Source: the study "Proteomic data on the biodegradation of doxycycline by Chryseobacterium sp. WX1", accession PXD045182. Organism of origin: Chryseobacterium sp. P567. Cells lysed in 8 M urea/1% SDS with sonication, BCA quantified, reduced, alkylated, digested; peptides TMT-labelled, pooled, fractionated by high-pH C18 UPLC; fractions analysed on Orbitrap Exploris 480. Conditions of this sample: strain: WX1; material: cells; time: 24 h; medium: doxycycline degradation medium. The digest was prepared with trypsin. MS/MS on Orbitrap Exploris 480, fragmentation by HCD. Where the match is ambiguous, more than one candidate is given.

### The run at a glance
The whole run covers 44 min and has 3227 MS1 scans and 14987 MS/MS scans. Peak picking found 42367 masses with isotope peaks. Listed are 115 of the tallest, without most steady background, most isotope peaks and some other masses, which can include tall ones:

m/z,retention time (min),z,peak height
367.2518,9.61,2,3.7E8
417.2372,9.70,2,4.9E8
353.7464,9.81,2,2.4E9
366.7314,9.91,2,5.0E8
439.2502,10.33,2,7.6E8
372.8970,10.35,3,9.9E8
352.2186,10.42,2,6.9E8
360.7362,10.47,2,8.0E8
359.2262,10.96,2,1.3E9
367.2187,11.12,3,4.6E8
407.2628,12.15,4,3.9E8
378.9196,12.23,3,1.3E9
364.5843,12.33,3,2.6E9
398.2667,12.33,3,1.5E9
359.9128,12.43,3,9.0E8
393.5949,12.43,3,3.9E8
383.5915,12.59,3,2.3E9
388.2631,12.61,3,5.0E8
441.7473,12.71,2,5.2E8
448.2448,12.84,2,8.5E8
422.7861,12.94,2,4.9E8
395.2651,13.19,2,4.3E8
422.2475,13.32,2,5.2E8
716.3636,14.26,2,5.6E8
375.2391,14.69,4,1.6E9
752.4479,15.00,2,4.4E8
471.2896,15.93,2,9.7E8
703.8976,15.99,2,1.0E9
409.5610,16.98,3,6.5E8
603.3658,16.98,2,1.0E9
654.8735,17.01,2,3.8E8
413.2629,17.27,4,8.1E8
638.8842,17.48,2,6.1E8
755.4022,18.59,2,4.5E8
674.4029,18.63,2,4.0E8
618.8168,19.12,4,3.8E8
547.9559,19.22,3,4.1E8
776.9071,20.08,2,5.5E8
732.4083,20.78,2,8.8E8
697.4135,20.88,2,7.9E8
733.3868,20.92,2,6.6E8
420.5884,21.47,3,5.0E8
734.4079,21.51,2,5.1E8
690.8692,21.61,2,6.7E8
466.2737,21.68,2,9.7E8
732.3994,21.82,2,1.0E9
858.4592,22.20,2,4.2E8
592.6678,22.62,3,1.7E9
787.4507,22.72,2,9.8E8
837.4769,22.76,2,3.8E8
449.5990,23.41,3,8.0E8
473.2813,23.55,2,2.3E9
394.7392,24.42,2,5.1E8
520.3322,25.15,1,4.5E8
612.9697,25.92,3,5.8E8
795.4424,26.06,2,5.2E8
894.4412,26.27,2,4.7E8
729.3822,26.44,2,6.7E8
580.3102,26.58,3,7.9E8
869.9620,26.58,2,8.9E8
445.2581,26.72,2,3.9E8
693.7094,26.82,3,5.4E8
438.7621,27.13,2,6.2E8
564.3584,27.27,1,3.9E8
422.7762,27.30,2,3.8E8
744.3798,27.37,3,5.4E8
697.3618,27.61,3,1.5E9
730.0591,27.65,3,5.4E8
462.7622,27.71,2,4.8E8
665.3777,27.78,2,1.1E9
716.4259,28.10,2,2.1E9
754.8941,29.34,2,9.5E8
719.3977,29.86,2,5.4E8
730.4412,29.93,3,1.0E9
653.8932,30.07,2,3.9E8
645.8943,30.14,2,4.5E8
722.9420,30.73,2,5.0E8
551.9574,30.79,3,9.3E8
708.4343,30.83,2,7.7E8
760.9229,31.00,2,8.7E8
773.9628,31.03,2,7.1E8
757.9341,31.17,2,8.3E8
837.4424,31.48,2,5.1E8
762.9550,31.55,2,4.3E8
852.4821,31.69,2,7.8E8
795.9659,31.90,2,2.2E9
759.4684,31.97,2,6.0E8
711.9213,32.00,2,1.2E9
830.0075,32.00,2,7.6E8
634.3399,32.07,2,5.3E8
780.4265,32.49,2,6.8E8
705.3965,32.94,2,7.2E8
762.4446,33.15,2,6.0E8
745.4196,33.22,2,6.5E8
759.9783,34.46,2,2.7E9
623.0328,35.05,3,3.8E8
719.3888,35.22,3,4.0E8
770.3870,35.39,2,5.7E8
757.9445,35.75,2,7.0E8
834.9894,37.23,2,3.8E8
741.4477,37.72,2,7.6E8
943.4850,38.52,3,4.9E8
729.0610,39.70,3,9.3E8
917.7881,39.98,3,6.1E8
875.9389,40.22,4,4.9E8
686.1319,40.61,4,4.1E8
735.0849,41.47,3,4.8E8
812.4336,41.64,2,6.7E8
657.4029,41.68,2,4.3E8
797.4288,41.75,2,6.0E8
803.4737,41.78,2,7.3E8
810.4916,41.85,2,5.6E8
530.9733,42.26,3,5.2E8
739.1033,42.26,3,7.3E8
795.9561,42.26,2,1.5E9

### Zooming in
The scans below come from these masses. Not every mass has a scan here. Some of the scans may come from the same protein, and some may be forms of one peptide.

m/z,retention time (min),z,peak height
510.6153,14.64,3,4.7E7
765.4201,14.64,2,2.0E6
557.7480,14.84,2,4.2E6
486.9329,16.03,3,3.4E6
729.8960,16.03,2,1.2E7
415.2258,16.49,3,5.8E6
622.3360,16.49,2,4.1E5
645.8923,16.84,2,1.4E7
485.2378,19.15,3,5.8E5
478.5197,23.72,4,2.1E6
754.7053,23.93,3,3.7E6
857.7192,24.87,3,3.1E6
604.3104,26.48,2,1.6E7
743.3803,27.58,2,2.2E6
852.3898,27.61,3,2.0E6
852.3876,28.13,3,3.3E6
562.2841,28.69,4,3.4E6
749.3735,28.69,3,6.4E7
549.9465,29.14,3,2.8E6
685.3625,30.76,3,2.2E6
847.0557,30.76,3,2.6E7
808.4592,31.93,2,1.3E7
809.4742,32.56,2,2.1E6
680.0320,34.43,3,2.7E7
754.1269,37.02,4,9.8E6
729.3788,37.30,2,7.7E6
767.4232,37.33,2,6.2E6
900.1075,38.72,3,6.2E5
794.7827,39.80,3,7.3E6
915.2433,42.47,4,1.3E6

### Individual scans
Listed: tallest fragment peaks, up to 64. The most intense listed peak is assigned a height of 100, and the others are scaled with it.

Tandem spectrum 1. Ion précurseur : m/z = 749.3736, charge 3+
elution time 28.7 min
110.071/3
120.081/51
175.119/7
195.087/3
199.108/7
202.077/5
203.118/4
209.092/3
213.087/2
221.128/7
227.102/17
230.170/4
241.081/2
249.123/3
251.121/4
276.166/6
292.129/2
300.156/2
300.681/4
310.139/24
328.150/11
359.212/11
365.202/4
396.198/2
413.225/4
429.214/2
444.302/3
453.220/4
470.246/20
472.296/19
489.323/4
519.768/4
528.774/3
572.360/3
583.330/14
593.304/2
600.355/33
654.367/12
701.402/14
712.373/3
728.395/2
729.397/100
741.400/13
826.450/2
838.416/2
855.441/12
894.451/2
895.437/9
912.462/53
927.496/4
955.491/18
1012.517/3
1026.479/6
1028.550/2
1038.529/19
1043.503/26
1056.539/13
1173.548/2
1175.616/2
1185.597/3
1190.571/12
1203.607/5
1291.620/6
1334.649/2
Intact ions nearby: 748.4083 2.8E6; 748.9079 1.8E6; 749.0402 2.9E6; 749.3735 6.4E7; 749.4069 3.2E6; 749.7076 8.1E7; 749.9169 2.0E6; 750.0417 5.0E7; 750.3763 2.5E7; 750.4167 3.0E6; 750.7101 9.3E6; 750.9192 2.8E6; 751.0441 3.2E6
Leading candidate: [TMT6plex]-EIQEPETFMGNSAIGHTR - 0.99
Source protein: a variant or close relative of Amidophosphoribosyltransferase (purF, A0A411DMR0, Chryseobacterium indologenes)
Marked peaks:
729.397,b4+
912.462,y9+
120.081,imm(F)
600.355,b3+
1043.503,y10+
310.139,internal-PET-H2O
470.246,y4+
1038.529,b7-H2O+
472.296,b2+
955.491,b6+
227.102,internal-EP
701.402,a4+
583.330,y5+
741.400,y7+
1056.539,b7+
654.367,y6+
1190.571,y11+
855.441,y8+
359.212,b1+
328.150,internal-PET
895.437,y9-NH3+
199.108,internal-EP-CO
221.128,internal-TF-CO
175.119,y1+
1291.620,y12+
1026.479,y10-NH3+
276.166,y2+
1203.607,b8+
413.225,y3+
453.220,y4-NH3+
230.170,intact tag
927.496,a6+
195.087,internal-GH
110.071,imm(H)
1185.597,b8-H2O+
712.373,b4-NH3+
249.123,internal-TF
572.360,a3+
444.302,a2+
209.092,internal-EP-H2O
1173.548,y11-NH3+
838.416,y8-NH3+
1028.550,a7+
894.451,y9-H2O+
826.450,b5+
396.198,y3-NH3+
1334.649,b9+
1175.616,a8+

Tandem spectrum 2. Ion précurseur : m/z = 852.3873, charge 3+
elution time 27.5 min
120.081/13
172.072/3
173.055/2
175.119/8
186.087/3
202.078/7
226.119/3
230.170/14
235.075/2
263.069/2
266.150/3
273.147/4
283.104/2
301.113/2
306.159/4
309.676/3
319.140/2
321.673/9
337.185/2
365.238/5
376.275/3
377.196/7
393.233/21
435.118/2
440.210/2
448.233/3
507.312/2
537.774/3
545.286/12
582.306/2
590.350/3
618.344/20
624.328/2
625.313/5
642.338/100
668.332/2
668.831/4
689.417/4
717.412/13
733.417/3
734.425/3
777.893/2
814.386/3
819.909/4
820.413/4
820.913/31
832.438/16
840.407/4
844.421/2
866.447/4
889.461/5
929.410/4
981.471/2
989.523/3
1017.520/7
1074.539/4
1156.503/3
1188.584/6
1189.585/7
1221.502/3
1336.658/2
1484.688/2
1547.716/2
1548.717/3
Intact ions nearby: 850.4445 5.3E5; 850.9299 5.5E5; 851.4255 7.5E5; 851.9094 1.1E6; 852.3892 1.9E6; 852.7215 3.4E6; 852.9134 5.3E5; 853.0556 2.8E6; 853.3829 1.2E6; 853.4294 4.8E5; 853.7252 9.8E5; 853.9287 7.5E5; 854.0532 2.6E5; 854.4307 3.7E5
Leading candidate: [TMT6plex]-YPQVDGQGNFGSM[Oxidation]DGDPPAAMR - 0.99
Source protein: DNA gyrase subunit A (gyrA, A0A411DIH4, Chryseobacterium indologenes)
Marked peaks:
642.338,y6+
393.233,b1+
618.344,b3+
832.438,b5+
230.170,intact tag
717.412,b4+
120.081,imm(F)
545.286,y5+
321.673,y6++
175.119,y1+
1189.585,b9+ iso1
1017.520,b7+
377.196,y3+
1188.584,b9+
625.313,y6-NH3+
889.461,b6+
365.238,a1+
689.417,a4+
306.159,y2+
273.147,y5++
1074.539,b8+
929.410,y9+
226.119,internal-PQ
814.386,y8+
448.233,y4+
186.087,internal-GQ
266.150,internal-PPA
590.350,a3+
1156.503,y12-CH4SO+
172.072,internal-GN
989.523,a7+
235.075,internal-SM[Oxidation]
435.118,internal-M[Oxidation]DGD
337.185,internal-PPAA
263.069,internal-M[Oxidation]D
440.210,internal-PQVD
301.113,internal-DGQ
173.055,internal-DG
319.140,internal-GNF

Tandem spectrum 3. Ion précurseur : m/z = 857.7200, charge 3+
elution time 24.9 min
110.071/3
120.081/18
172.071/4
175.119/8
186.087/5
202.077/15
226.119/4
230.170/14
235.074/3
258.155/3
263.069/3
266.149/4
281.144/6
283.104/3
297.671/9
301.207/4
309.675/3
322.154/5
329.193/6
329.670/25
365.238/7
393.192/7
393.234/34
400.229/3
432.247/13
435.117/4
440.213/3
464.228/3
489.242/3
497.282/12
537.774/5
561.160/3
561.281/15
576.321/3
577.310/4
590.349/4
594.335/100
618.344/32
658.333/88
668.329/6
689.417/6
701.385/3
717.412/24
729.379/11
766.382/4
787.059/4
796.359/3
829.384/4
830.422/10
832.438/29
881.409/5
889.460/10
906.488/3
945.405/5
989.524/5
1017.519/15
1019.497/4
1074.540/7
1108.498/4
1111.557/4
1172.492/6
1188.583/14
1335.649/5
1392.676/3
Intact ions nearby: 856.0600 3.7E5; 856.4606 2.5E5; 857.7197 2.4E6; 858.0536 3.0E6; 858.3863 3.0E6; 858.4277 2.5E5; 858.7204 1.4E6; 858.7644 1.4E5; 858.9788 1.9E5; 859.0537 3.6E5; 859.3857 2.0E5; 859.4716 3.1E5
Relative to scan 2, the neutral mass is about 16.00 Da heavier. Recurring here: scan 2's b3+, b4+, b5+, b6+, b7+, b8+, b9+ and y1+. Shifted by that mass, divided by the ion's charge: that scan's y2+ to 322.154, y3+ to 393.192, y4+ to 464.228, y5+ to 561.281, y5++ to 281.144.
Leading candidate: [TMT6plex]-YPQVDGQGNFGSM[Oxidation]DGDPPAAM[Oxidation]R - 0.99
Source protein: DNA gyrase subunit A (gyrA, A0A411DIH4, Chryseobacterium indologenes)
Marked peaks:
594.335,y6-CH4SO+
658.333,y6+
393.234,b1+
618.344,b3+
832.438,b5+
329.670,y6++
717.412,b4+
120.081,imm(F)
1017.519,b7+
561.281,y5+
230.170,intact tag
1188.583,b9+
497.282,y5-CH4SO+
889.460,b6+
297.671,y6-CH4SO++
175.119,y1+
1074.540,b8+
365.238,a1+
393.192,y3+
281.144,y5++
689.417,a4+
329.193,y3-CH4SO+
1172.492,y12-CH4SO+
989.524,a7+
322.154,y2+
881.409,y9-CH4SO+
1335.649,b10+
945.405,y9+
186.087,internal-GQ
435.117,internal-M[Oxidation]DGD
172.071,internal-GN
266.149,internal-PPA
766.382,y8-CH4SO+
590.349,a3+
226.119,internal-PQ
464.228,y4+
263.069,internal-M[Oxidation]D
235.074,internal-SM[Oxidation]
440.213,internal-PQVD
400.229,y4-CH4SO+
258.155,y2-CH4SO+
1392.676,b11+

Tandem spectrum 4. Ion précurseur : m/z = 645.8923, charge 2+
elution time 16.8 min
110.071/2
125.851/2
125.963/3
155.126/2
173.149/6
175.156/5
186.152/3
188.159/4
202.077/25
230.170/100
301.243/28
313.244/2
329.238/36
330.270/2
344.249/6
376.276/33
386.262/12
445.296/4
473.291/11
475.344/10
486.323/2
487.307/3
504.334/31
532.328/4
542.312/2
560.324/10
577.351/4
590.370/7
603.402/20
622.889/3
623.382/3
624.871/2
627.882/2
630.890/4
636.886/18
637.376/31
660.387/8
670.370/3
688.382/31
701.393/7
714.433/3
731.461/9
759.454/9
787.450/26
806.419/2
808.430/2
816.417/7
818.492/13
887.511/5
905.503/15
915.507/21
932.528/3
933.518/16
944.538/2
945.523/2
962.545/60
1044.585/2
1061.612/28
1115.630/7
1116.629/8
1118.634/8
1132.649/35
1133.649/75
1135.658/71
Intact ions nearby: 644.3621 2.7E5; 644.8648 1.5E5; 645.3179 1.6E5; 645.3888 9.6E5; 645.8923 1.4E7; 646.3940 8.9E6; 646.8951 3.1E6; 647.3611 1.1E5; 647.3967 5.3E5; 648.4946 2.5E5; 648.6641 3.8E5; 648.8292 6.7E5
Leading candidate: [TMT6plex]-VGSSQVQK[TMT6plex] - 0.99
Source protein: Sigma-54-dependent Fis family transcriptional regulator (EU348_13635, A0A411DP93, Chryseobacterium indologenes)
Marked peaks:
230.170,intact tag
962.545,y7+
329.238,b1+
376.276,y1+
504.334,y2+
637.376,p-NH3++
688.382,b5+
301.243,a1+
787.450,b6+
915.507,b7+
603.402,y3+
636.886,p-H2O++
818.492,y5+
386.262,b2+
473.291,b3+
560.324,b4+
731.461,y4+
759.454,a6+
660.387,a5+
887.511,y6-H2O+
445.296,a3+
532.328,a4+
487.307,y2-NH3+
670.370,b5-H2O+
714.433,y4-NH3+
944.538,y7-H2O+
542.312,b4-H2O+
486.323,y2-H2O+
945.523,y7-NH3+

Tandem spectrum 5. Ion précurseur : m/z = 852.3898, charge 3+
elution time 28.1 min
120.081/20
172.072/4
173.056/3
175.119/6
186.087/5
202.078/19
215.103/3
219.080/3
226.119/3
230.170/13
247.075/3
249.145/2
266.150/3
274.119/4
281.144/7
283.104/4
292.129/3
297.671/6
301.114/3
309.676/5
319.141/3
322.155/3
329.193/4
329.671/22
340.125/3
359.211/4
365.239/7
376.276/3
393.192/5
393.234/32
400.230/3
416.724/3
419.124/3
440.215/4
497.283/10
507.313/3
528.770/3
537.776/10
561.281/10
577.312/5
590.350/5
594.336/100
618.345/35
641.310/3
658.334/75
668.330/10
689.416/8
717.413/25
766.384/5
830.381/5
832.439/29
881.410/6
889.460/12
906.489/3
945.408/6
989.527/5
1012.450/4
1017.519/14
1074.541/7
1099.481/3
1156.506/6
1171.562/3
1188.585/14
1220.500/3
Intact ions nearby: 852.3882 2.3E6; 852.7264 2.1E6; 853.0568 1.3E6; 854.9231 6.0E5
The same precursor as scan 2. A modification may sit on another residue here, which would move the fragments between the two sites. The peaks in common include scan 2's b3+, b4+, b5+, b6+, b7+, b8+, b9+ and y1+.
Leading candidate: [TMT6plex]-YPQVDGQGNFGSMDGDPPAAM[Oxidation]R - 0.99
Source protein: DNA gyrase subunit A (gyrA, A0A411DIH4, Chryseobacterium indologenes)
Marked peaks:
594.336,y6-CH4SO+
658.334,y6+
618.345,b3+
393.234,b1+
832.439,b5+
717.413,b4+
329.671,y6++
120.081,imm(F)
1017.519,b7+
1188.585,b9+
230.170,intact tag
889.460,b6+
561.281,y5+
497.283,y5-CH4SO+
689.416,a4+
365.239,a1+
1074.541,b8+
281.144,y5++
175.119,y1+
297.671,y6-CH4SO++
1156.506,y12-CH4SO+
881.410,y9-CH4SO+
945.408,y9+
989.527,a7+
830.381,y8+
186.087,internal-GQ
766.384,y8-CH4SO+
393.192,y3+
590.350,a3+
329.193,y3-CH4SO+
172.072,internal-GN
1012.450,y10-CH4SO+
274.119,internal-FGS-H2O
440.215,internal-PQVD
319.141,internal-GNF
226.119,internal-PQ
1099.481,y11-CH4SO+
215.103,internal-VD
219.080,internal-SM
1220.500,y12+
266.150,internal-PPA
1171.562,b9-NH3+
173.056,internal-DG
419.124,internal-MDGD
400.230,y4-CH4SO+
301.114,internal-DGQ
247.075,internal-MD
292.129,internal-FGS
641.310,y6-NH3+
322.155,y2+
249.145,y5-CH4SO++

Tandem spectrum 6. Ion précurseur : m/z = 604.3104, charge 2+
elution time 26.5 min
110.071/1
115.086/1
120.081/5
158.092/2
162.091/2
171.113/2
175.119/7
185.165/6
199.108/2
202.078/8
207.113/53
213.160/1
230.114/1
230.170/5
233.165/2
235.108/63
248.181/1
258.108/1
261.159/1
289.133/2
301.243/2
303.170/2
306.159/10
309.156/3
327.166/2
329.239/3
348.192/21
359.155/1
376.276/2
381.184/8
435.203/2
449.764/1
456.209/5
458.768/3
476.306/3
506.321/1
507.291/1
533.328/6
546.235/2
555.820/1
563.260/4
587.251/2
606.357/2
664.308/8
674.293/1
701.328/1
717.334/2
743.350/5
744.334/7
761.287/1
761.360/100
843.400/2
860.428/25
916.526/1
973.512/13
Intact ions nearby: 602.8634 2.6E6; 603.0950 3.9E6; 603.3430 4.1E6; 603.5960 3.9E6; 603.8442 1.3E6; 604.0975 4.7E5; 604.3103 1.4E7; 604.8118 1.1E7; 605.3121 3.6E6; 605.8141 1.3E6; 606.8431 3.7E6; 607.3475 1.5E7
Leading candidate: SFIVPTQEMR - 0.99
Source protein: Amidophosphoribosyltransferase (purF, A0A411DMR0, Chryseobacterium indologenes)
Marked peaks:
761.360,y6+
235.108,b2+
207.113,a2+
860.428,y7+
348.192,b3+
973.512,y8+
306.159,y2+
664.308,y5+
381.184,y6++
175.119,y1+
744.334,y6-NH3+
185.165,internal-IV-CO
120.081,imm(F)
456.209,internal-PTQE
743.350,y6-H2O+
563.260,y4+
309.156,internal-PTQ-H2O
327.166,internal-PTQ
171.113,internal-PT-CO
587.251,internal-PTQEM
158.092,y1-NH3+
435.203,y3+
546.235,y4-NH3+
289.133,y2-NH3+
199.108,internal-PT
233.165,internal-FI-CO
843.400,y7-NH3+
359.155,internal-TQE
213.160,internal-IV
261.159,internal-FI
230.114,internal-TQ
258.108,internal-QE

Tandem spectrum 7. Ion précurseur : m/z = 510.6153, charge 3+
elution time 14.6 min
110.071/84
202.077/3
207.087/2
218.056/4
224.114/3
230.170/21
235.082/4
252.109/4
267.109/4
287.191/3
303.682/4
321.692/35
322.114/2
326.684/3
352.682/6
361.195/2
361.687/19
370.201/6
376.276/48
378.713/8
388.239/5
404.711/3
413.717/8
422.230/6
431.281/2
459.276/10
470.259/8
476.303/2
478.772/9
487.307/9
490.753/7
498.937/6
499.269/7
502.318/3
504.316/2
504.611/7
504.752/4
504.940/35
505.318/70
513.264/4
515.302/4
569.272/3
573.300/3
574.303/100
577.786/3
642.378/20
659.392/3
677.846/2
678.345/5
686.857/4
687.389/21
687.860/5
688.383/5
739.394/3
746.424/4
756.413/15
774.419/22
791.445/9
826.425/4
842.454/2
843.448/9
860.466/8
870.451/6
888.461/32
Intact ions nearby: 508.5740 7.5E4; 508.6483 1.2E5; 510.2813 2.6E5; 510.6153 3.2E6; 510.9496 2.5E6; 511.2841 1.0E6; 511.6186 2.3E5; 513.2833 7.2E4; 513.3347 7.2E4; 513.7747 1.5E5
Leading candidate: [TMT6plex]-GTADLSNHEK[TMT6plex] - 0.99
Source protein: Sigma-54-dependent Fis family transcriptional regulator (EU348_13635, A0A411DP93, Chryseobacterium indologenes)
Marked peaks:
574.303,b4+
110.071,imm(H)
505.318,y2+
376.276,y1+
504.940,p-NH3+++
321.692,y3++
888.461,b7+
774.419,b6+
687.389,b5+
230.170,intact tag
642.378,y3+
756.413,y4+
459.276,b3+
487.307,y2-H2O+
478.772,y6++
843.448,y5+
413.717,y5-NH3++
860.466,a7+
378.713,y4++
470.259,y6-NH3++
504.611,p-H2O+++
370.201,y4-NH3++
870.451,b7-H2O+
422.230,y5++
388.239,b2+
513.264,b8++
826.425,y5-NH3+
746.424,a6+
504.752,b8-NH3++
267.109,internal-HE
252.109,internal-NH
577.786,b9++
659.392,a5+
739.394,y4-NH3+
224.114,internal-NH-CO
287.191,b1+
569.272,b9-NH3++
431.281,a3+

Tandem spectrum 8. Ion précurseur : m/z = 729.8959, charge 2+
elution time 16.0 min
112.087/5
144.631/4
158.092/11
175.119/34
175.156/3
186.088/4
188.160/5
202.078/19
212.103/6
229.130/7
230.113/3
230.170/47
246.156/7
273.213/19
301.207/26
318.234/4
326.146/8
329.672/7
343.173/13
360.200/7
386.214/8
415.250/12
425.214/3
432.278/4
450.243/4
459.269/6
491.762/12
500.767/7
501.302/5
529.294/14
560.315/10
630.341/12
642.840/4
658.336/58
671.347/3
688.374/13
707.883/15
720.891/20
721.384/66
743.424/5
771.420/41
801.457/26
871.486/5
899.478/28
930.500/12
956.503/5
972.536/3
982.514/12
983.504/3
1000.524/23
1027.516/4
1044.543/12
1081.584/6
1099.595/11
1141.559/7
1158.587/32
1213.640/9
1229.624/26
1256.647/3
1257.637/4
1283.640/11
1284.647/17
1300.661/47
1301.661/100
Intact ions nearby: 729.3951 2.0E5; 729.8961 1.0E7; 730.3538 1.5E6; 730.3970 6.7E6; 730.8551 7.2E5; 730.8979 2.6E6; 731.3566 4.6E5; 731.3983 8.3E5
Leading candidate: [TMT6plex]-ANNEIQTVNAR - 0.99
Source protein: Type VI secretion system baseplate subunit TssF (EU348_02690, A0A411DIB3, Chryseobacterium indologenes)
Marked peaks:
721.384,p-NH3++
658.336,b4+
230.170,intact tag
771.420,b5+
175.119,y1+
1158.587,y10+
899.478,b6+
801.457,y7+
301.207,b1+
1000.524,b7+
720.891,p-H2O++
273.213,a1+
529.294,b3+
688.374,y6+
343.173,y3-NH3+
630.341,a4+
930.500,y8+
1044.543,y9+
415.250,b2+
982.514,b7-H2O+
1099.595,b8+
158.092,y1-NH3+
560.315,y5+
1213.640,b9+
229.130,y2-NH3+
1141.559,y10-NH3+
246.156,y2+
360.200,y3+
459.269,y4+
212.103,internal-QT-H2O
1081.584,b8-H2O+
501.302,a3+
112.087,imm(R-NH3)
743.424,a5+
871.486,a6+
186.088,internal-NA
1027.516,y9-NH3+
972.536,a7+
230.113,internal-QT
671.347,y6-NH3+
983.504,b7-NH3+

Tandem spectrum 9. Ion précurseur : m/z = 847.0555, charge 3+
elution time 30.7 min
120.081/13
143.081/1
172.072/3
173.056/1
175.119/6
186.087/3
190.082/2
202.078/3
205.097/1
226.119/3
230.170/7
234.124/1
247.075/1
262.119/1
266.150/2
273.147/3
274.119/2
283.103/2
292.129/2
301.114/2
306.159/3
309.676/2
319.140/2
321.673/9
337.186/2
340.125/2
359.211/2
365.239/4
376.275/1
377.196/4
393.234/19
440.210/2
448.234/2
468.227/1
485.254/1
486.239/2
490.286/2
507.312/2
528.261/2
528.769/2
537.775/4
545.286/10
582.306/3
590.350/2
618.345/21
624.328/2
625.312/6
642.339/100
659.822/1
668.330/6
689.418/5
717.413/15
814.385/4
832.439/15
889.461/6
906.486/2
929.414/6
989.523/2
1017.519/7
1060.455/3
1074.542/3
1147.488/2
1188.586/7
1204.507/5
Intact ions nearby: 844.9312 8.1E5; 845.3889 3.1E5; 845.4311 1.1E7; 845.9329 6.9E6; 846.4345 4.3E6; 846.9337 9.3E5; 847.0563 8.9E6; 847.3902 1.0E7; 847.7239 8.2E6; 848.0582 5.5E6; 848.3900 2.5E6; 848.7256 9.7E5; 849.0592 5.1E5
Relative to scan 2, this peptide measures about 16.00 Da lighter. Recurring here: that scan's y3+, y4+, y5+, y5++, y6+, y6++, y8+ and y9+.
Leading candidate: [TMT6plex]-YPQVDGQGNFGSMDGDPPAAMR - 0.99
Source protein: DNA gyrase subunit A (gyrA, A0A411DIH4, Chryseobacterium indologenes)
Marked peaks:
642.339,y6+
618.345,b3+
393.234,b1+
832.439,b5+
717.413,b4+
120.081,imm(F)
545.286,y5+
321.673,y6++
1017.519,b7+
1188.586,b9+
230.170,intact tag
175.119,y1+
889.461,b6+
625.312,y6-NH3+
929.414,y9+
1204.507,y12+
689.418,a4+
814.385,y8+
377.196,y3+
365.239,a1+
1074.542,b8+
273.147,y5++
306.159,y2+
1060.455,y10+
186.087,internal-GQ
172.072,internal-GN
226.119,internal-PQ
590.350,a3+
448.234,y4+
989.523,a7+
1147.488,y11+
301.114,internal-DGQ
266.150,internal-PPA
274.119,internal-FGS-H2O
337.186,internal-PPAA
319.140,internal-GNF
292.129,internal-FGS
528.261,y5-NH3+
440.210,internal-PQVD
490.286,b2+
234.124,internal-NF-CO
173.056,internal-DG
247.075,internal-MD
205.097,internal-FG
468.227,internal-PPAAM
143.081,internal-AA
262.119,internal-NF

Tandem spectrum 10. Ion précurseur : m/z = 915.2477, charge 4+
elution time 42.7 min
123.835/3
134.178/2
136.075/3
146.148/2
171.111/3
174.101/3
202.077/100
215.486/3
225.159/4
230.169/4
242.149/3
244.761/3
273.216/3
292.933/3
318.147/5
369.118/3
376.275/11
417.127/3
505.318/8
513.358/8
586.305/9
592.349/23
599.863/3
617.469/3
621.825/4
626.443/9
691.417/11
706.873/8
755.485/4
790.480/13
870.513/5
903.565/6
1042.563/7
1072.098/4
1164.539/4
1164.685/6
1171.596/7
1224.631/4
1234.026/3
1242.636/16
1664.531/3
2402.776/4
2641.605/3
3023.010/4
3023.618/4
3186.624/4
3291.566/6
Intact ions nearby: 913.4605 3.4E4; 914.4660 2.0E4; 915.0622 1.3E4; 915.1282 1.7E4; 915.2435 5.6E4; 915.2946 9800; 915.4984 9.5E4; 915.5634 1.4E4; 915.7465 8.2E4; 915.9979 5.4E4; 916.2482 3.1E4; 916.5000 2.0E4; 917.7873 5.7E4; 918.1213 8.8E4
Leading candidate: [TMT6plex]-GILLEDGDEAIGMIVVNDVENETVLVVSEK[TMT6plex] - 0.90
Source protein: DNA gyrase subunit A (gyrA, A0A411DIH4, Chryseobacterium indologenes)
Marked peaks:
592.349,y3+
1242.636,b10+
790.480,y5+
691.417,y4+
376.275,y1+
626.443,b4+
513.358,b3+
505.318,y2+
1042.563,b8+
1171.596,b9+
903.565,y6+
870.513,b6+
755.485,b5+
230.169,intact tag
1224.631,b10-H2O+
242.149,internal-AIG
417.127,internal-EDGD

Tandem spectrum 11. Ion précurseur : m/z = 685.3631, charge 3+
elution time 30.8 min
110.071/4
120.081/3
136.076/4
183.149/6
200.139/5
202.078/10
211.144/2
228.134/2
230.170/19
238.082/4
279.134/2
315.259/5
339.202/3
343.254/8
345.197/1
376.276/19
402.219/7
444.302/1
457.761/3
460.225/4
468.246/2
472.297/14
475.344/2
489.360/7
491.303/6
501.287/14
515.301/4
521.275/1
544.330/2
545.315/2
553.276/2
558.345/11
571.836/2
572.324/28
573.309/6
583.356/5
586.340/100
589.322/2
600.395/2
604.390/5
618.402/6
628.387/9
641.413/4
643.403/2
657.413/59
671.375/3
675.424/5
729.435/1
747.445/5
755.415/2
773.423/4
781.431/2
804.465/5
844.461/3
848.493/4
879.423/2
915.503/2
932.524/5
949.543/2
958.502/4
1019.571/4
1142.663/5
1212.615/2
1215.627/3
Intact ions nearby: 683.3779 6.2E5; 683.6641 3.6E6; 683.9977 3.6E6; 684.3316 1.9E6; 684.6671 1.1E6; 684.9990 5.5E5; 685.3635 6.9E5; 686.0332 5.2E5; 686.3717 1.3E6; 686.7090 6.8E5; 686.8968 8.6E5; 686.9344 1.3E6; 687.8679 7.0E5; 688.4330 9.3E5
Leading candidate: [TMT6plex]-DDLISANM[Oxidation]TTEELK[TMT6plex] - 0.99
Source protein: Amidophosphoribosyltransferase (purF, A0A411DMR0, Chryseobacterium indologenes)
Marked peaks:
376.276,y1+
230.170,intact tag
489.360,y2+
618.402,y3+
573.309,b3+
747.445,y4+
773.423,b5+
848.493,y5+
958.502,b7+
460.225,b2+
844.461,b6+
600.395,y3-H2O+
755.415,b5-H2O+
949.543,y6+
545.315,a3+
345.197,b1+
729.435,y4-H2O+

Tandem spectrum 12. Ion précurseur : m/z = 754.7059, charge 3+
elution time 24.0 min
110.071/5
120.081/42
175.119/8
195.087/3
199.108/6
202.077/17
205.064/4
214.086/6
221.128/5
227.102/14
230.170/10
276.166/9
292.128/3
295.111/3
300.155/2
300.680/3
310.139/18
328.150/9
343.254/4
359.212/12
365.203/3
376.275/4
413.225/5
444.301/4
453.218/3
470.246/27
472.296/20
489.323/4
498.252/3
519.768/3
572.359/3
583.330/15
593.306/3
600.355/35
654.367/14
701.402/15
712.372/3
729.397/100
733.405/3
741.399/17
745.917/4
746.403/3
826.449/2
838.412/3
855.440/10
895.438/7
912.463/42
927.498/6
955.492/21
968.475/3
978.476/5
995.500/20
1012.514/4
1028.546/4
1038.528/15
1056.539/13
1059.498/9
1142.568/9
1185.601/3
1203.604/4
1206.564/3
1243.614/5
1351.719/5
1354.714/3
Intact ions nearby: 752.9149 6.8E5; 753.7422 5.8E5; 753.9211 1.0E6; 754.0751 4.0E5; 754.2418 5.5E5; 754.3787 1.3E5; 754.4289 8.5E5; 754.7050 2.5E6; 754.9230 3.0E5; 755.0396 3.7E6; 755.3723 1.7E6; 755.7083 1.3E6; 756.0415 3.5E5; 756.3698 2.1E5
Against scan 1, this peptide measures about 16.00 Da heavier. Recurring here: that scan's y2+, y3+, y4+, y5+, y6+, y7+, y8+ and y9+. Shifted by that mass: that scan's y10+ to 1059.498, y11+ to 1206.564.
Leading candidate: [TMT6plex]-EIQEPETFM[Oxidation]GNSAIGHTR - 0.99
Source protein: a variant or close relative of Amidophosphoribosyltransferase (purF, A0A411DMR0, Chryseobacterium indologenes)
Marked peaks:
729.397,b4+
120.081,imm(F)
912.463,y9+
600.355,b3+
470.246,y4+
955.492,b6+
472.296,b2+
995.500,y10-CH4SO+
310.139,internal-PET-H2O
741.399,y7+
583.330,y5+
701.402,a4+
1038.528,b7-H2O+
227.102,internal-EP
654.367,y6+
1056.539,b7+
359.212,b1+
855.440,y8+
230.170,intact tag
1142.568,y11-CH4SO+
276.166,y2+
328.150,internal-PET
1059.498,y10+
175.119,y1+
895.438,y9-NH3+
199.108,internal-EP-CO
927.498,a6+
1243.614,y12-CH4SO+
413.225,y3+
110.071,imm(H)
444.301,a2+
1203.604,b8+
205.064,internal-M[Oxidation]G
1028.546,a7+
1206.564,y11+
712.372,b4-NH3+
453.218,y4-NH3+
572.359,a3+
1185.601,b8-H2O+
195.087,internal-GH
838.412,y8-NH3+
295.111,internal-FM[Oxidation]
826.449,b5+

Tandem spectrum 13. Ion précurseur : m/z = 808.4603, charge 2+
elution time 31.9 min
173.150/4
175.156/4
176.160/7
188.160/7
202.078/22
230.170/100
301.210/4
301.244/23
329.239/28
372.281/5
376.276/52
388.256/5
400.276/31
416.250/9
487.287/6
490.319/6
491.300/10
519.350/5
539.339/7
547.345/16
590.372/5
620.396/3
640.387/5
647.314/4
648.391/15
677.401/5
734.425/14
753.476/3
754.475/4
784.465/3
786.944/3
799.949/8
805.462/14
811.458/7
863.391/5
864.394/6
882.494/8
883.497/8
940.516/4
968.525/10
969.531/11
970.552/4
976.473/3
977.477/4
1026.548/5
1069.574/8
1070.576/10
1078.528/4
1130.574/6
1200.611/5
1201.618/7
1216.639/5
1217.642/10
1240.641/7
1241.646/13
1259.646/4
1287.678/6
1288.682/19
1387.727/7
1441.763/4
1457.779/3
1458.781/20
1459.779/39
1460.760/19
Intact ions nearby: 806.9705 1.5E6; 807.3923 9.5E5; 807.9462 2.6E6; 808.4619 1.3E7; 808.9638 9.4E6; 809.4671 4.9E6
Leading candidate: [TMT6plex]-VAFTYAGSVDK[TMT6plex] - 0.99
Source protein: 3-oxoacyl-[acyl-carrier-protein] reductase (fabG, A0A1Z3W666, Chryseobacterium indologenes)
Marked peaks:
230.170,intact tag
376.276,y1+
400.276,b2+
329.239,b1+
301.244,a1+
547.345,b3+
648.391,b4+
734.425,y5+
805.462,y6+
969.531,y7+ iso1
1070.576,y8+ iso1
968.525,y7+
491.300,y2+
883.497,b6+ iso1
1069.574,y8+
799.949,p-NH3++
882.494,b6+
811.458,b5+
1240.641,b10+
1287.678,y10+
1216.639,y9+
677.401,y4+
519.350,a3+
372.281,a2+
590.372,y3+
1026.548,b8+
620.396,a4+

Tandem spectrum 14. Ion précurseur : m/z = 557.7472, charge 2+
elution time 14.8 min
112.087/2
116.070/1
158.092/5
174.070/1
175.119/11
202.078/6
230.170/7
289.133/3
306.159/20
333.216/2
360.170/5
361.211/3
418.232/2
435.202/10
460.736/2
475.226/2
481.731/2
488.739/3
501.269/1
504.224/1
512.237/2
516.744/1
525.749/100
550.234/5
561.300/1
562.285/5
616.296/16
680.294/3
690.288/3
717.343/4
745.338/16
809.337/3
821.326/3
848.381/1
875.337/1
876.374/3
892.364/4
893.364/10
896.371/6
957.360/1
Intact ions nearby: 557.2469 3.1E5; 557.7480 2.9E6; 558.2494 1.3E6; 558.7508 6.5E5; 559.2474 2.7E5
Leading candidate: [TMT6plex]-MGM[Oxidation]DEMR - 0.99
Source protein: DNA gyrase subunit A (gyrA, A0A411DIH4, Chryseobacterium indologenes)
Marked peaks:
525.749,p-CH4SO++
306.159,y2+
745.338,b5-CH4SO+
616.296,b4-CH4SO+
175.119,y1+
435.202,y3+
230.170,intact tag
550.234,y4+
158.092,y1-NH3+
690.288,y6-CH4SO+
289.133,y2-NH3+
680.294,b4+
809.337,b5+
361.211,b1+
876.374,b6-CH4SO+
333.216,a1+
418.232,b2+
112.087,imm(R-NH3)
501.269,b3-CH4SO+

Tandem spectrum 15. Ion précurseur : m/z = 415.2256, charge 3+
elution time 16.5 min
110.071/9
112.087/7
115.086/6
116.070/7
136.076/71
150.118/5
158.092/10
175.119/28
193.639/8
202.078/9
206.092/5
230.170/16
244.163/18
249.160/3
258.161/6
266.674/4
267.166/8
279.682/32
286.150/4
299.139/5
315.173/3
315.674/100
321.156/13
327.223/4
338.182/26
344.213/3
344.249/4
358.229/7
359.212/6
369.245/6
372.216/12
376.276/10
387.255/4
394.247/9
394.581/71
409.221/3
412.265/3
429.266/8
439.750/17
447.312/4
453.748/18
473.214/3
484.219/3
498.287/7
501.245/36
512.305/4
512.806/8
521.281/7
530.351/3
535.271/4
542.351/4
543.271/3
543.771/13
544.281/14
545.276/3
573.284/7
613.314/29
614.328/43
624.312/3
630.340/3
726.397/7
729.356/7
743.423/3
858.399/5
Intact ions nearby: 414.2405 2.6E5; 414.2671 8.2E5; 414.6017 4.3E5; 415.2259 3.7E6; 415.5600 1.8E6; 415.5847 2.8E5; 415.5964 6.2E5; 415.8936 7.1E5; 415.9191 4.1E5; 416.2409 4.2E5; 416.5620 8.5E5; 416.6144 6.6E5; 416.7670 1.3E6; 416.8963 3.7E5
Leading candidate: [TMT6plex]-REDLYYR - 0.99
Source protein: Sigma-54-dependent Fis family transcriptional regulator (EU348_13635, A0A411DP93, Chryseobacterium indologenes)
Marked peaks:
315.674,b3++
136.076,imm(Y)
614.328,y4+
501.245,y3+
613.314,b3-NH3+
175.119,y1+
338.182,y2+
453.748,b5++
230.170,intact tag
321.156,y2-NH3+
372.216,b4++
158.092,y1-NH3+
193.639,b1++
729.356,y5+
498.287,b2-NH3+
112.087,imm(R-NH3)
726.397,b4-NH3+
258.161,b2++
858.399,y6+
484.219,y3-NH3+
743.423,b4+
409.221,p-H2O+++
630.340,b3+

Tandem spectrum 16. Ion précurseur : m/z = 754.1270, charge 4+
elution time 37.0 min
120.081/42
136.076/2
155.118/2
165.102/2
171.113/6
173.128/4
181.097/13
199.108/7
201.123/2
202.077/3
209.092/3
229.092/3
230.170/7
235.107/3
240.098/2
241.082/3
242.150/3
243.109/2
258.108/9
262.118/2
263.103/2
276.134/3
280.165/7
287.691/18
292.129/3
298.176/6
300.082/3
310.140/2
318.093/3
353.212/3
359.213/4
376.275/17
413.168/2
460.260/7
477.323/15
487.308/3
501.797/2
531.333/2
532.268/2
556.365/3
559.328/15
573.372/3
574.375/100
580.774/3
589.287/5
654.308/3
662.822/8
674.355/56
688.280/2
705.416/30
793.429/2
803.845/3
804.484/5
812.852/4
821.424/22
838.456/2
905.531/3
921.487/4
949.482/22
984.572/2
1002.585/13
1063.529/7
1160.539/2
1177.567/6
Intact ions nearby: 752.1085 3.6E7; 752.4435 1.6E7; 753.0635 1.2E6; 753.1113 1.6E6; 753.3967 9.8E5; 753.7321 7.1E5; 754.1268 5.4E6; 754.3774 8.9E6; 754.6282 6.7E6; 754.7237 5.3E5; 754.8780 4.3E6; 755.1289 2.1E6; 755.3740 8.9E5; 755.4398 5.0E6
Leading candidate: [TMT6plex]-ETVDFQNNFDDSLQEPTVMPTK[TMT6plex] - 0.99
Source protein: DNA gyrase subunit A (gyrA, A0A411DIH4, Chryseobacterium indologenes)
Marked peaks:
574.375,y3+
674.355,b4+
120.081,imm(F)
705.416,y4+
821.424,b5+
949.482,b6+
287.691,y3++
376.275,y1+
559.328,b3+
477.323,y2+
181.097,internal-PT-H2O
1002.585,y7+
258.108,internal-QE
230.170,intact tag
199.108,internal-PT
280.165,internal-PTV-H2O
1063.529,b7+
460.260,b2+
171.113,internal-PT-CO
298.176,internal-PTV
1177.567,b8+
804.484,y5+
173.128,internal-TV-CO
359.213,b1+
921.487,a6+
353.212,y4++
229.092,internal-NN
318.093,internal-DDS
276.134,internal-FQ
905.531,y6+
242.150,internal-LQ
556.365,y3-H2O+
300.082,internal-DDS-H2O
235.107,internal-DF-CO
984.572,y7-H2O+
263.103,internal-DF
793.429,a5+
201.123,internal-TV
240.098,internal-QE-H2O
531.333,a3+
1160.539,b8-NH3+
262.118,internal-NF
501.797,y7++
243.109,internal-QN

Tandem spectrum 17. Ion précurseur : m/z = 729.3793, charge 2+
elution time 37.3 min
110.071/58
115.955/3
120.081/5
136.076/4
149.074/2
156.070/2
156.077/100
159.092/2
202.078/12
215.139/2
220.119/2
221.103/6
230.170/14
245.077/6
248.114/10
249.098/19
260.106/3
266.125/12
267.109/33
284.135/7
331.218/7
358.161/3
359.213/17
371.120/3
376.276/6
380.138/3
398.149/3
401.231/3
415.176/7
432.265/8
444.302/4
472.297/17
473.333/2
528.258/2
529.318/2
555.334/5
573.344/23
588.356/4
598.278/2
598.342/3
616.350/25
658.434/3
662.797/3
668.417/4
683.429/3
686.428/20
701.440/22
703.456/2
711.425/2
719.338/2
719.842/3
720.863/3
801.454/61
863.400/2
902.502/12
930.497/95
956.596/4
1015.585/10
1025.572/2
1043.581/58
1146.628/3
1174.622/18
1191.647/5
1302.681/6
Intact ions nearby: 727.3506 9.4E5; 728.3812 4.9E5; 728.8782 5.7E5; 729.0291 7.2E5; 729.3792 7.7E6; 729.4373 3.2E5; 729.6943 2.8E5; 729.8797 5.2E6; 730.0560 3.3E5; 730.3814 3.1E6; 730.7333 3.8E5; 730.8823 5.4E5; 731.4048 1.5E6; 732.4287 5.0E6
Leading candidate: [TMT6plex]-EITIDELMQH - 0.99
Source protein: DNA gyrase subunit A (gyrA, A0A411DIH4, Chryseobacterium indologenes)
Marked peaks:
156.077,y1+
930.497,b6+
801.454,b5+
1043.581,b7+
110.071,imm(H)
267.109,y2-NH3+
573.344,b3+
686.428,b4+
1174.622,b8+
359.213,b1+
472.297,b2+
230.170,intact tag
902.502,a6+
266.125,y2-H2O+
1015.585,a7+
284.135,y2+
415.176,y3+
331.218,a1+
245.077,internal-DE
1302.681,b9+
555.334,b3-H2O+
444.302,a2+
668.417,b4-H2O+
358.161,internal-IDE
398.149,y3-NH3+
658.434,a4+
260.106,internal-MQ
720.863,p-NH3++
1146.628,a8+
1025.572,b7-H2O+
528.258,y4+
215.139,internal-IT

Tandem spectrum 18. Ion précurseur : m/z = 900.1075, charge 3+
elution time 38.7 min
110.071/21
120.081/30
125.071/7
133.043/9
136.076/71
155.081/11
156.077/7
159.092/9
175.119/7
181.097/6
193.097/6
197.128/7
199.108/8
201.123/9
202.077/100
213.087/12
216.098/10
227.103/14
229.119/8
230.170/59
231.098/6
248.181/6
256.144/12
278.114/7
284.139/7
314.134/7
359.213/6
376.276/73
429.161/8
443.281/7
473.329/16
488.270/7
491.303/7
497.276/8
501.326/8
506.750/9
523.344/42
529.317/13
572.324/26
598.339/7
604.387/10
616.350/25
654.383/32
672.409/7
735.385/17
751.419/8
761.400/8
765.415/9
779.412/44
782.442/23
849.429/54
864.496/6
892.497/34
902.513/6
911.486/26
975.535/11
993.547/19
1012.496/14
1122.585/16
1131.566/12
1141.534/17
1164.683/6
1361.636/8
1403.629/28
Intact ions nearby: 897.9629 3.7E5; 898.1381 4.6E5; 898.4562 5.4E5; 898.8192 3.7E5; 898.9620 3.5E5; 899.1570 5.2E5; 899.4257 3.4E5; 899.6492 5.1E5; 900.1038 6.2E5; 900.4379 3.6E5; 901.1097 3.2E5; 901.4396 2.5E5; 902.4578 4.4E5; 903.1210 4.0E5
Leading candidate: [TMT6plex]-EGLSYLTESQNDGYEQMFK[TMT6plex] isolated at M+1 - 0.85; or [TMT6plex]-EGLSYLTESQN[Deamidated]DGYEQMFK[TMT6plex] - 0.10
Source protein: Type VI secretion system baseplate subunit TssF (EU348_02690, A0A411DIB3, Chryseobacterium indologenes)
Marked peaks (best match):
376.276,y1+
136.076,imm(Y)
230.170,intact tag
779.412,b5+
523.344,y2+
892.497,b6+
654.383,y3+
120.081,imm(F)
911.486,y5+
616.350,b4+
782.442,y4+
993.547,b7+
1141.534,y17++
1122.585,b8+
529.317,b3+
213.087,internal-TE-H2O
1131.566,y7+
975.535,b7-H2O+
216.098,internal-SQ
201.123,internal-LS
765.415,y4-NH3+
751.419,a5+
761.400,b5-H2O+
501.326,a3+
598.339,b4-H2O+
231.098,internal-TE
359.213,b1+
864.496,a6+

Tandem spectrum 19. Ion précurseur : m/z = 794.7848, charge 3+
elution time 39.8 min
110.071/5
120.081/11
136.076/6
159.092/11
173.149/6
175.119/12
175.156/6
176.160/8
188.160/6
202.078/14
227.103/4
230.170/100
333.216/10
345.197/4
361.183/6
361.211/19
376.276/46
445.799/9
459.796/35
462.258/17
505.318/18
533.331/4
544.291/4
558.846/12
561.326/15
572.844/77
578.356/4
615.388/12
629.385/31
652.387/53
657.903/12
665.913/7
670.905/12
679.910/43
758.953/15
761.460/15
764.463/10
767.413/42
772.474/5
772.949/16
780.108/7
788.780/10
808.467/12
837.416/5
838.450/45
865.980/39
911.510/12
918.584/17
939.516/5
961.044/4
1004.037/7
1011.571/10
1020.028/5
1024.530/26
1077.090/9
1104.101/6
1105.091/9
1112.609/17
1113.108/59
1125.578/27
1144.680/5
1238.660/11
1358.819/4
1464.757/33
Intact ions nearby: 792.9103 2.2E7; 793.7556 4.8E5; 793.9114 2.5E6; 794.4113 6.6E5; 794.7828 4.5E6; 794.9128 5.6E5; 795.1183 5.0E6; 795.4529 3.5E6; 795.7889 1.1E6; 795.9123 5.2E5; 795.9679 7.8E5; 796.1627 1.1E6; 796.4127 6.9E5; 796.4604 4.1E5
Leading candidate: [TMT6plex]-MITK[TMT6plex]PDITWADFEK[TMT6plex] - 0.95
Source protein: tRNA-binding protein (AOB46_08985, A0A0N1KSP8, Chryseobacterium indologenes)
Marked peaks:
230.170,intact tag
572.844,b6++
652.387,y3+
376.276,y1+
838.450,y5+
679.910,b8++
767.413,y4+
865.980,b11++
629.385,b7++
1125.578,y7+
1024.530,y6+
361.211,b1+
505.318,y2+
772.949,b9++
808.467,b10++
670.905,b8-H2O++
159.092,imm(W)
120.081,imm(F)
1238.660,y8+
333.216,a1+
788.780,p-H2O+++
1011.571,y13++
1004.037,b13++
1144.680,b6+
939.516,b12++
1358.819,b8+

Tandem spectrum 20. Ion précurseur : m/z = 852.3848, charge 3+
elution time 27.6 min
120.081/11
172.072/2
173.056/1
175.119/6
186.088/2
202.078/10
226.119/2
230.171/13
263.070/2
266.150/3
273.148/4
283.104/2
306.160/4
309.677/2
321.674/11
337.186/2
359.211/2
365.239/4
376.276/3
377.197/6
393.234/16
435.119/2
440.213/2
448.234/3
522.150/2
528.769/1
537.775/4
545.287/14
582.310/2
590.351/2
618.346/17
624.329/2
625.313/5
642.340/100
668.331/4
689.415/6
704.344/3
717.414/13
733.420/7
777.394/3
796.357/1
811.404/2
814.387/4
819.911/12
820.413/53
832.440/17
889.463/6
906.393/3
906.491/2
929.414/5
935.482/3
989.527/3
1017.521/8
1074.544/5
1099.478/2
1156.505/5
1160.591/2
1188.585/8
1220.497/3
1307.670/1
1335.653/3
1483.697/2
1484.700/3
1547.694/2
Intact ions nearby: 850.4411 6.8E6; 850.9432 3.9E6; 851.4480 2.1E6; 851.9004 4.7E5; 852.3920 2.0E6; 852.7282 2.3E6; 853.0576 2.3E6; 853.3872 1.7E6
Same precursor as scan 2 and at about the same time. Recurring here: scan 2's y3+, y4+, y5+, y5++, y6+, y6++, y8+ and y9+.
Leading candidate: [TMT6plex]-YPQVDGQGNFGSM[Oxidation]DGDPPAAMR - 0.99
Source protein: DNA gyrase subunit A (gyrA, A0A411DIH4, Chryseobacterium indologenes)
Marked peaks:
642.340,y6+
618.346,b3+
832.440,b5+
393.234,b1+
545.287,y5+
717.414,b4+
230.171,intact tag
321.674,y6++
120.081,imm(F)
1017.521,b7+
1188.585,b9+
889.463,b6+
377.197,y3+
175.119,y1+
689.415,a4+
1156.505,y12-CH4SO+
625.313,y6-NH3+
1074.544,b8+
929.414,y9+
306.160,y2+
365.239,a1+
273.148,y5++
814.387,y8+
448.234,y4+
1220.497,y12+
989.527,a7+
1335.653,b10+
266.150,internal-PPA
226.119,internal-PQ
337.186,internal-PPAA
590.351,a3+
435.119,internal-M[Oxidation]DGD
186.088,internal-GQ
172.072,internal-GN
440.213,internal-PQVD
1099.478,y11-CH4SO+
263.070,internal-M[Oxidation]D
1160.591,a9+
173.056,internal-DG

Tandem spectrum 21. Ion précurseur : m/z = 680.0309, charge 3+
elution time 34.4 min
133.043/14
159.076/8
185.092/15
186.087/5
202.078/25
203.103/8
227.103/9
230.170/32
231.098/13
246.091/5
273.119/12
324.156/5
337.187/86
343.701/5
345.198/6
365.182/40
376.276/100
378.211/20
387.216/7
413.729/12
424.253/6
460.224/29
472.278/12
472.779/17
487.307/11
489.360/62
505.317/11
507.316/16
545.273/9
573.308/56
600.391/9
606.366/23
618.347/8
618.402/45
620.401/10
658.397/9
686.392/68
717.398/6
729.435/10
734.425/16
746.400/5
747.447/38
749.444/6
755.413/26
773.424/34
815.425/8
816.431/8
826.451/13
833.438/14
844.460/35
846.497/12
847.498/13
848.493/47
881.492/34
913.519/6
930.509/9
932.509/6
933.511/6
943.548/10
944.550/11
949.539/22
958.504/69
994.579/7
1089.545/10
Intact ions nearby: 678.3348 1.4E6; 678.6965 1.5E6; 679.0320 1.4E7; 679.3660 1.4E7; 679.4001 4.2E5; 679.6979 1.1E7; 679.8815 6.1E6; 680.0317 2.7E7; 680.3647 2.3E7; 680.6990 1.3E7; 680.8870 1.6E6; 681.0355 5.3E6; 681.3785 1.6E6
Compared with scan 11, this peptide measures about 16.00 Da lighter. Shared peaks include that scan's b6+, b7+, y1+, y2+, y3+, y4+, y5+ and y6+.
Leading candidate: [TMT6plex]-DDLISANMTTEELK[TMT6plex] - 0.99
Source protein: Amidophosphoribosyltransferase (purF, A0A411DMR0, Chryseobacterium indologenes)
Marked peaks:
376.276,y1+
958.504,b7+
686.392,b4+
489.360,y2+
573.308,b3+
848.493,y5+
618.402,y3+
747.447,y4+
844.460,b6+
773.424,b5+
230.170,intact tag
460.224,b2+
755.413,b5-H2O+
949.539,y6+
185.092,internal-TT-H2O
231.098,internal-TE
826.451,b6-H2O+
273.119,internal-SAN
1089.545,b8+
729.435,y4-H2O+
600.391,y3-H2O+
658.397,a4+
930.509,a7+
203.103,internal-TT
159.076,internal-SA
933.511,y6-NH3+ iso1
932.509,y6-NH3+
345.198,b1+
186.087,internal-AN
246.091,internal-NM
Likely co-fragmented peptide: [TMT6plex]-TGVMAGSVC[Carbamidomethyl]PPEIMK[TMT6plex] (3+), giving b3+ 487.307, y2+ 507.316, b4+ 618.347, y3+ 620.401, y4+ 749.444, b7+ 833.438, y5+ 846.497, y6+ 943.548

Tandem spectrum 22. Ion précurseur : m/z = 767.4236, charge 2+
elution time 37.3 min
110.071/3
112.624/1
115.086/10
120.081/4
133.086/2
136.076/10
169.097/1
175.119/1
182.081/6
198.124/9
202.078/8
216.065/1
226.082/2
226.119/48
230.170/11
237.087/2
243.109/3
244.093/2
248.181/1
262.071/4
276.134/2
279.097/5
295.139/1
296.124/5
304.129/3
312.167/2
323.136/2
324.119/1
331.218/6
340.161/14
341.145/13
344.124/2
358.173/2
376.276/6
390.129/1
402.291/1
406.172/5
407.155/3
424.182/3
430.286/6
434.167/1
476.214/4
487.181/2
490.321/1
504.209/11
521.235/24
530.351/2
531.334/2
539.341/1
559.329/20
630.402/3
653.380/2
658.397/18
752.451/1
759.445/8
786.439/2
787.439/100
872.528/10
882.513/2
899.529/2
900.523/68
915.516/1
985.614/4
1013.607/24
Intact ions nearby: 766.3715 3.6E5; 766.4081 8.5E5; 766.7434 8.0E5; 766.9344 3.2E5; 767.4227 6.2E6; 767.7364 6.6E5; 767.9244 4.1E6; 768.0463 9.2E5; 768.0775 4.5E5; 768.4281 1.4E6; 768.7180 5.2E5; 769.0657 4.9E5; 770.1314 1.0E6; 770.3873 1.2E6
Leading candidate: [TMT6plex]-TVEVEIIPQNY - 0.99
Source protein: Type VI secretion system baseplate subunit TssF (EU348_02690, A0A411DIB3, Chryseobacterium indologenes)
Marked peaks:
787.439,b5+
900.523,b6+
226.119,internal-PQ
1013.607,b7+
521.235,y4+
559.329,b3+
658.397,b4+
340.161,internal-PQN
504.209,y4-NH3+
230.170,intact tag
136.076,imm(Y)
872.528,a6+
198.124,internal-PQ-CO
759.445,a5+
430.286,b2+
331.218,b1+
182.081,y1+
406.172,y3-H2O+
296.124,y2+
279.097,y2-NH3+
985.614,a7+
424.182,y3+
243.109,internal-QN
407.155,y3-NH3+
630.402,a4+
531.334,a3+
882.513,b6-H2O+
402.291,a2+

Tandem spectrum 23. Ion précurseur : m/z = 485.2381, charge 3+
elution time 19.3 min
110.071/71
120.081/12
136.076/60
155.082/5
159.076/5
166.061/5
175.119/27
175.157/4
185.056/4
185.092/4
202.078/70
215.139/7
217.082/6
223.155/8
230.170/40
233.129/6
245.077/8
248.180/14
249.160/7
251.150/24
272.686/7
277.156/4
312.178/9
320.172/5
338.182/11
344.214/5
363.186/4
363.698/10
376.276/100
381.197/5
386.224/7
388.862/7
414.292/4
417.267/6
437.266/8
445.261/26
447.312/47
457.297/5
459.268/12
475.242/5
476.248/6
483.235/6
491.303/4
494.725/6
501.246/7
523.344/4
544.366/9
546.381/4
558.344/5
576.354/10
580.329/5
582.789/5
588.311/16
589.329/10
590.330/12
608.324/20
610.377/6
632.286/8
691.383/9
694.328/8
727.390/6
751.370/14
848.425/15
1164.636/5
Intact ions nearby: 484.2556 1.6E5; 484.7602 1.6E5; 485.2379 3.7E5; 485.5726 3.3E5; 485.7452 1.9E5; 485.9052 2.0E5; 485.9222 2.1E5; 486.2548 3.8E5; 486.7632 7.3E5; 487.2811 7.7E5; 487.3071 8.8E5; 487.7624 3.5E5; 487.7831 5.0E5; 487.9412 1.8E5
Leading candidate: LHSYMMDEAK[TMT6plex] - 0.99
Source protein: Amidophosphoribosyltransferase (purF, A0A411DMR0, Chryseobacterium indologenes)
Marked peaks:
376.276,y1+
110.071,imm(H)
136.076,imm(Y)
447.312,y2+
230.170,intact tag
251.150,b2+
338.182,b3+
576.354,y3+
691.383,y4+
632.286,b5+
223.155,a2+
245.077,internal-DE
501.246,b4+
217.082,internal-DE-CO
483.235,b4-H2O+
558.344,y3-H2O+
320.172,b3-H2O+

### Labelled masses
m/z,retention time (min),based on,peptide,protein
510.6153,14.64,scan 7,[TMT6plex]-GTADLSNHEK[TMT6plex],Sigma-54-dependent Fis family transcriptional regulator (A0A411DP93)
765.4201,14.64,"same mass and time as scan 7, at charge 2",[TMT6plex]-GTADLSNHEK[TMT6plex],Sigma-54-dependent Fis family transcriptional regulator (A0A411DP93)
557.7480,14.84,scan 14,[TMT6plex]-MGM[Oxidation]DEMR,gyrA
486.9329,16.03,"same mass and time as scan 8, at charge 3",[TMT6plex]-ANNEIQTVNAR,Type VI secretion system baseplate subunit TssF (A0A411DIB3)
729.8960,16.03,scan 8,[TMT6plex]-ANNEIQTVNAR,Type VI secretion system baseplate subunit TssF (A0A411DIB3)
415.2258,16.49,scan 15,[TMT6plex]-REDLYYR,Sigma-54-dependent Fis family transcriptional regulator (A0A411DP93)
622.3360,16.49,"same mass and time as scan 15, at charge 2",[TMT6plex]-REDLYYR,Sigma-54-dependent Fis family transcriptional regulator (A0A411DP93)
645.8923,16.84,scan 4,[TMT6plex]-VGSSQVQK[TMT6plex],Sigma-54-dependent Fis family transcriptional regulator (A0A411DP93)
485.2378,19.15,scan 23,LHSYMMDEAK[TMT6plex],purF
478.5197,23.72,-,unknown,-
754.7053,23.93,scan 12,[TMT6plex]-EIQEPETFM[Oxidation]GNSAIGHTR,a variant or close relative of purF
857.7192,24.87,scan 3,[TMT6plex]-YPQVDGQGNFGSM[Oxidation]DGDPPAAM[Oxidation]R,gyrA
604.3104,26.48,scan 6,SFIVPTQEMR,purF
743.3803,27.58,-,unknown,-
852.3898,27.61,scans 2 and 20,[TMT6plex]-YPQVDGQGNFGSM[Oxidation]DGDPPAAMR,gyrA
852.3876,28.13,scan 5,[TMT6plex]-YPQVDGQGNFGSMDGDPPAAM[Oxidation]R,gyrA
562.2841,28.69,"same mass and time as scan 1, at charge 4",[TMT6plex]-EIQEPETFMGNSAIGHTR,a variant or close relative of purF
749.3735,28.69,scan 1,[TMT6plex]-EIQEPETFMGNSAIGHTR,a variant or close relative of purF
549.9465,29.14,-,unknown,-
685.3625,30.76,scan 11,[TMT6plex]-DDLISANM[Oxidation]TTEELK[TMT6plex],purF
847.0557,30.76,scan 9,[TMT6plex]-YPQVDGQGNFGSMDGDPPAAMR,gyrA
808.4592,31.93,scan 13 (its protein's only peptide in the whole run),[TMT6plex]-VAFTYAGSVDK[TMT6plex],fabG (rests on one peptide)
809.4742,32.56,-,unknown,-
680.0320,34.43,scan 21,[TMT6plex]-DDLISANMTTEELK[TMT6plex],purF
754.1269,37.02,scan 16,[TMT6plex]-ETVDFQNNFDDSLQEPTVMPTK[TMT6plex],gyrA
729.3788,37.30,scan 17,[TMT6plex]-EITIDELMQH,gyrA
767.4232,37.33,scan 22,[TMT6plex]-TVEVEIIPQNY,Type VI secretion system baseplate subunit TssF (A0A411DIB3)
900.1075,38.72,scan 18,[TMT6plex]-EGLSYLTESQNDGYEQMFK[TMT6plex] isolated at M+1,Type VI secretion system baseplate subunit TssF (A0A411DIB3)
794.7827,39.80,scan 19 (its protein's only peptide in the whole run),[TMT6plex]-MITK[TMT6plex]PDITWADFEK[TMT6plex],tRNA-binding protein (A0A0N1KSP8) (rests on one peptide)
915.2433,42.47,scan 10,[TMT6plex]-GILLEDGDEAIGMIVVNDVENETVLVVSEK[TMT6plex],gyrA

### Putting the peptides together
- Scans 1, 6, 11, 12, 21 and 23: 4 peptides of Amidophosphoribosyltransferase (purF, A0A411DMR0, Chryseobacterium indologenes) or of its close relatives.
- Scans 2, 3, 5, 9, 10, 14, 16, 17 and 20: 5 peptides of DNA gyrase subunit A (gyrA, A0A411DIH4, Chryseobacterium indologenes). These scans cover residues 100-121, 141-162, 202-211, 695-724 and 781-787 of its 864 residues.
- Scans 4, 7 and 15: 3 peptides of Sigma-54-dependent Fis family transcriptional regulator (EU348_13635, A0A411DP93, Chryseobacterium indologenes). These scans cover residues 138-145, 168-174 and 313-322 of its 429 residues.
- Scans 8, 18 and 22: 3 peptides of Type VI secretion system baseplate subunit TssF (EU348_02690, A0A411DIB3, Chryseobacterium indologenes). These scans cover residues 51-61, 224-242 and 574-584 of its 627 residues.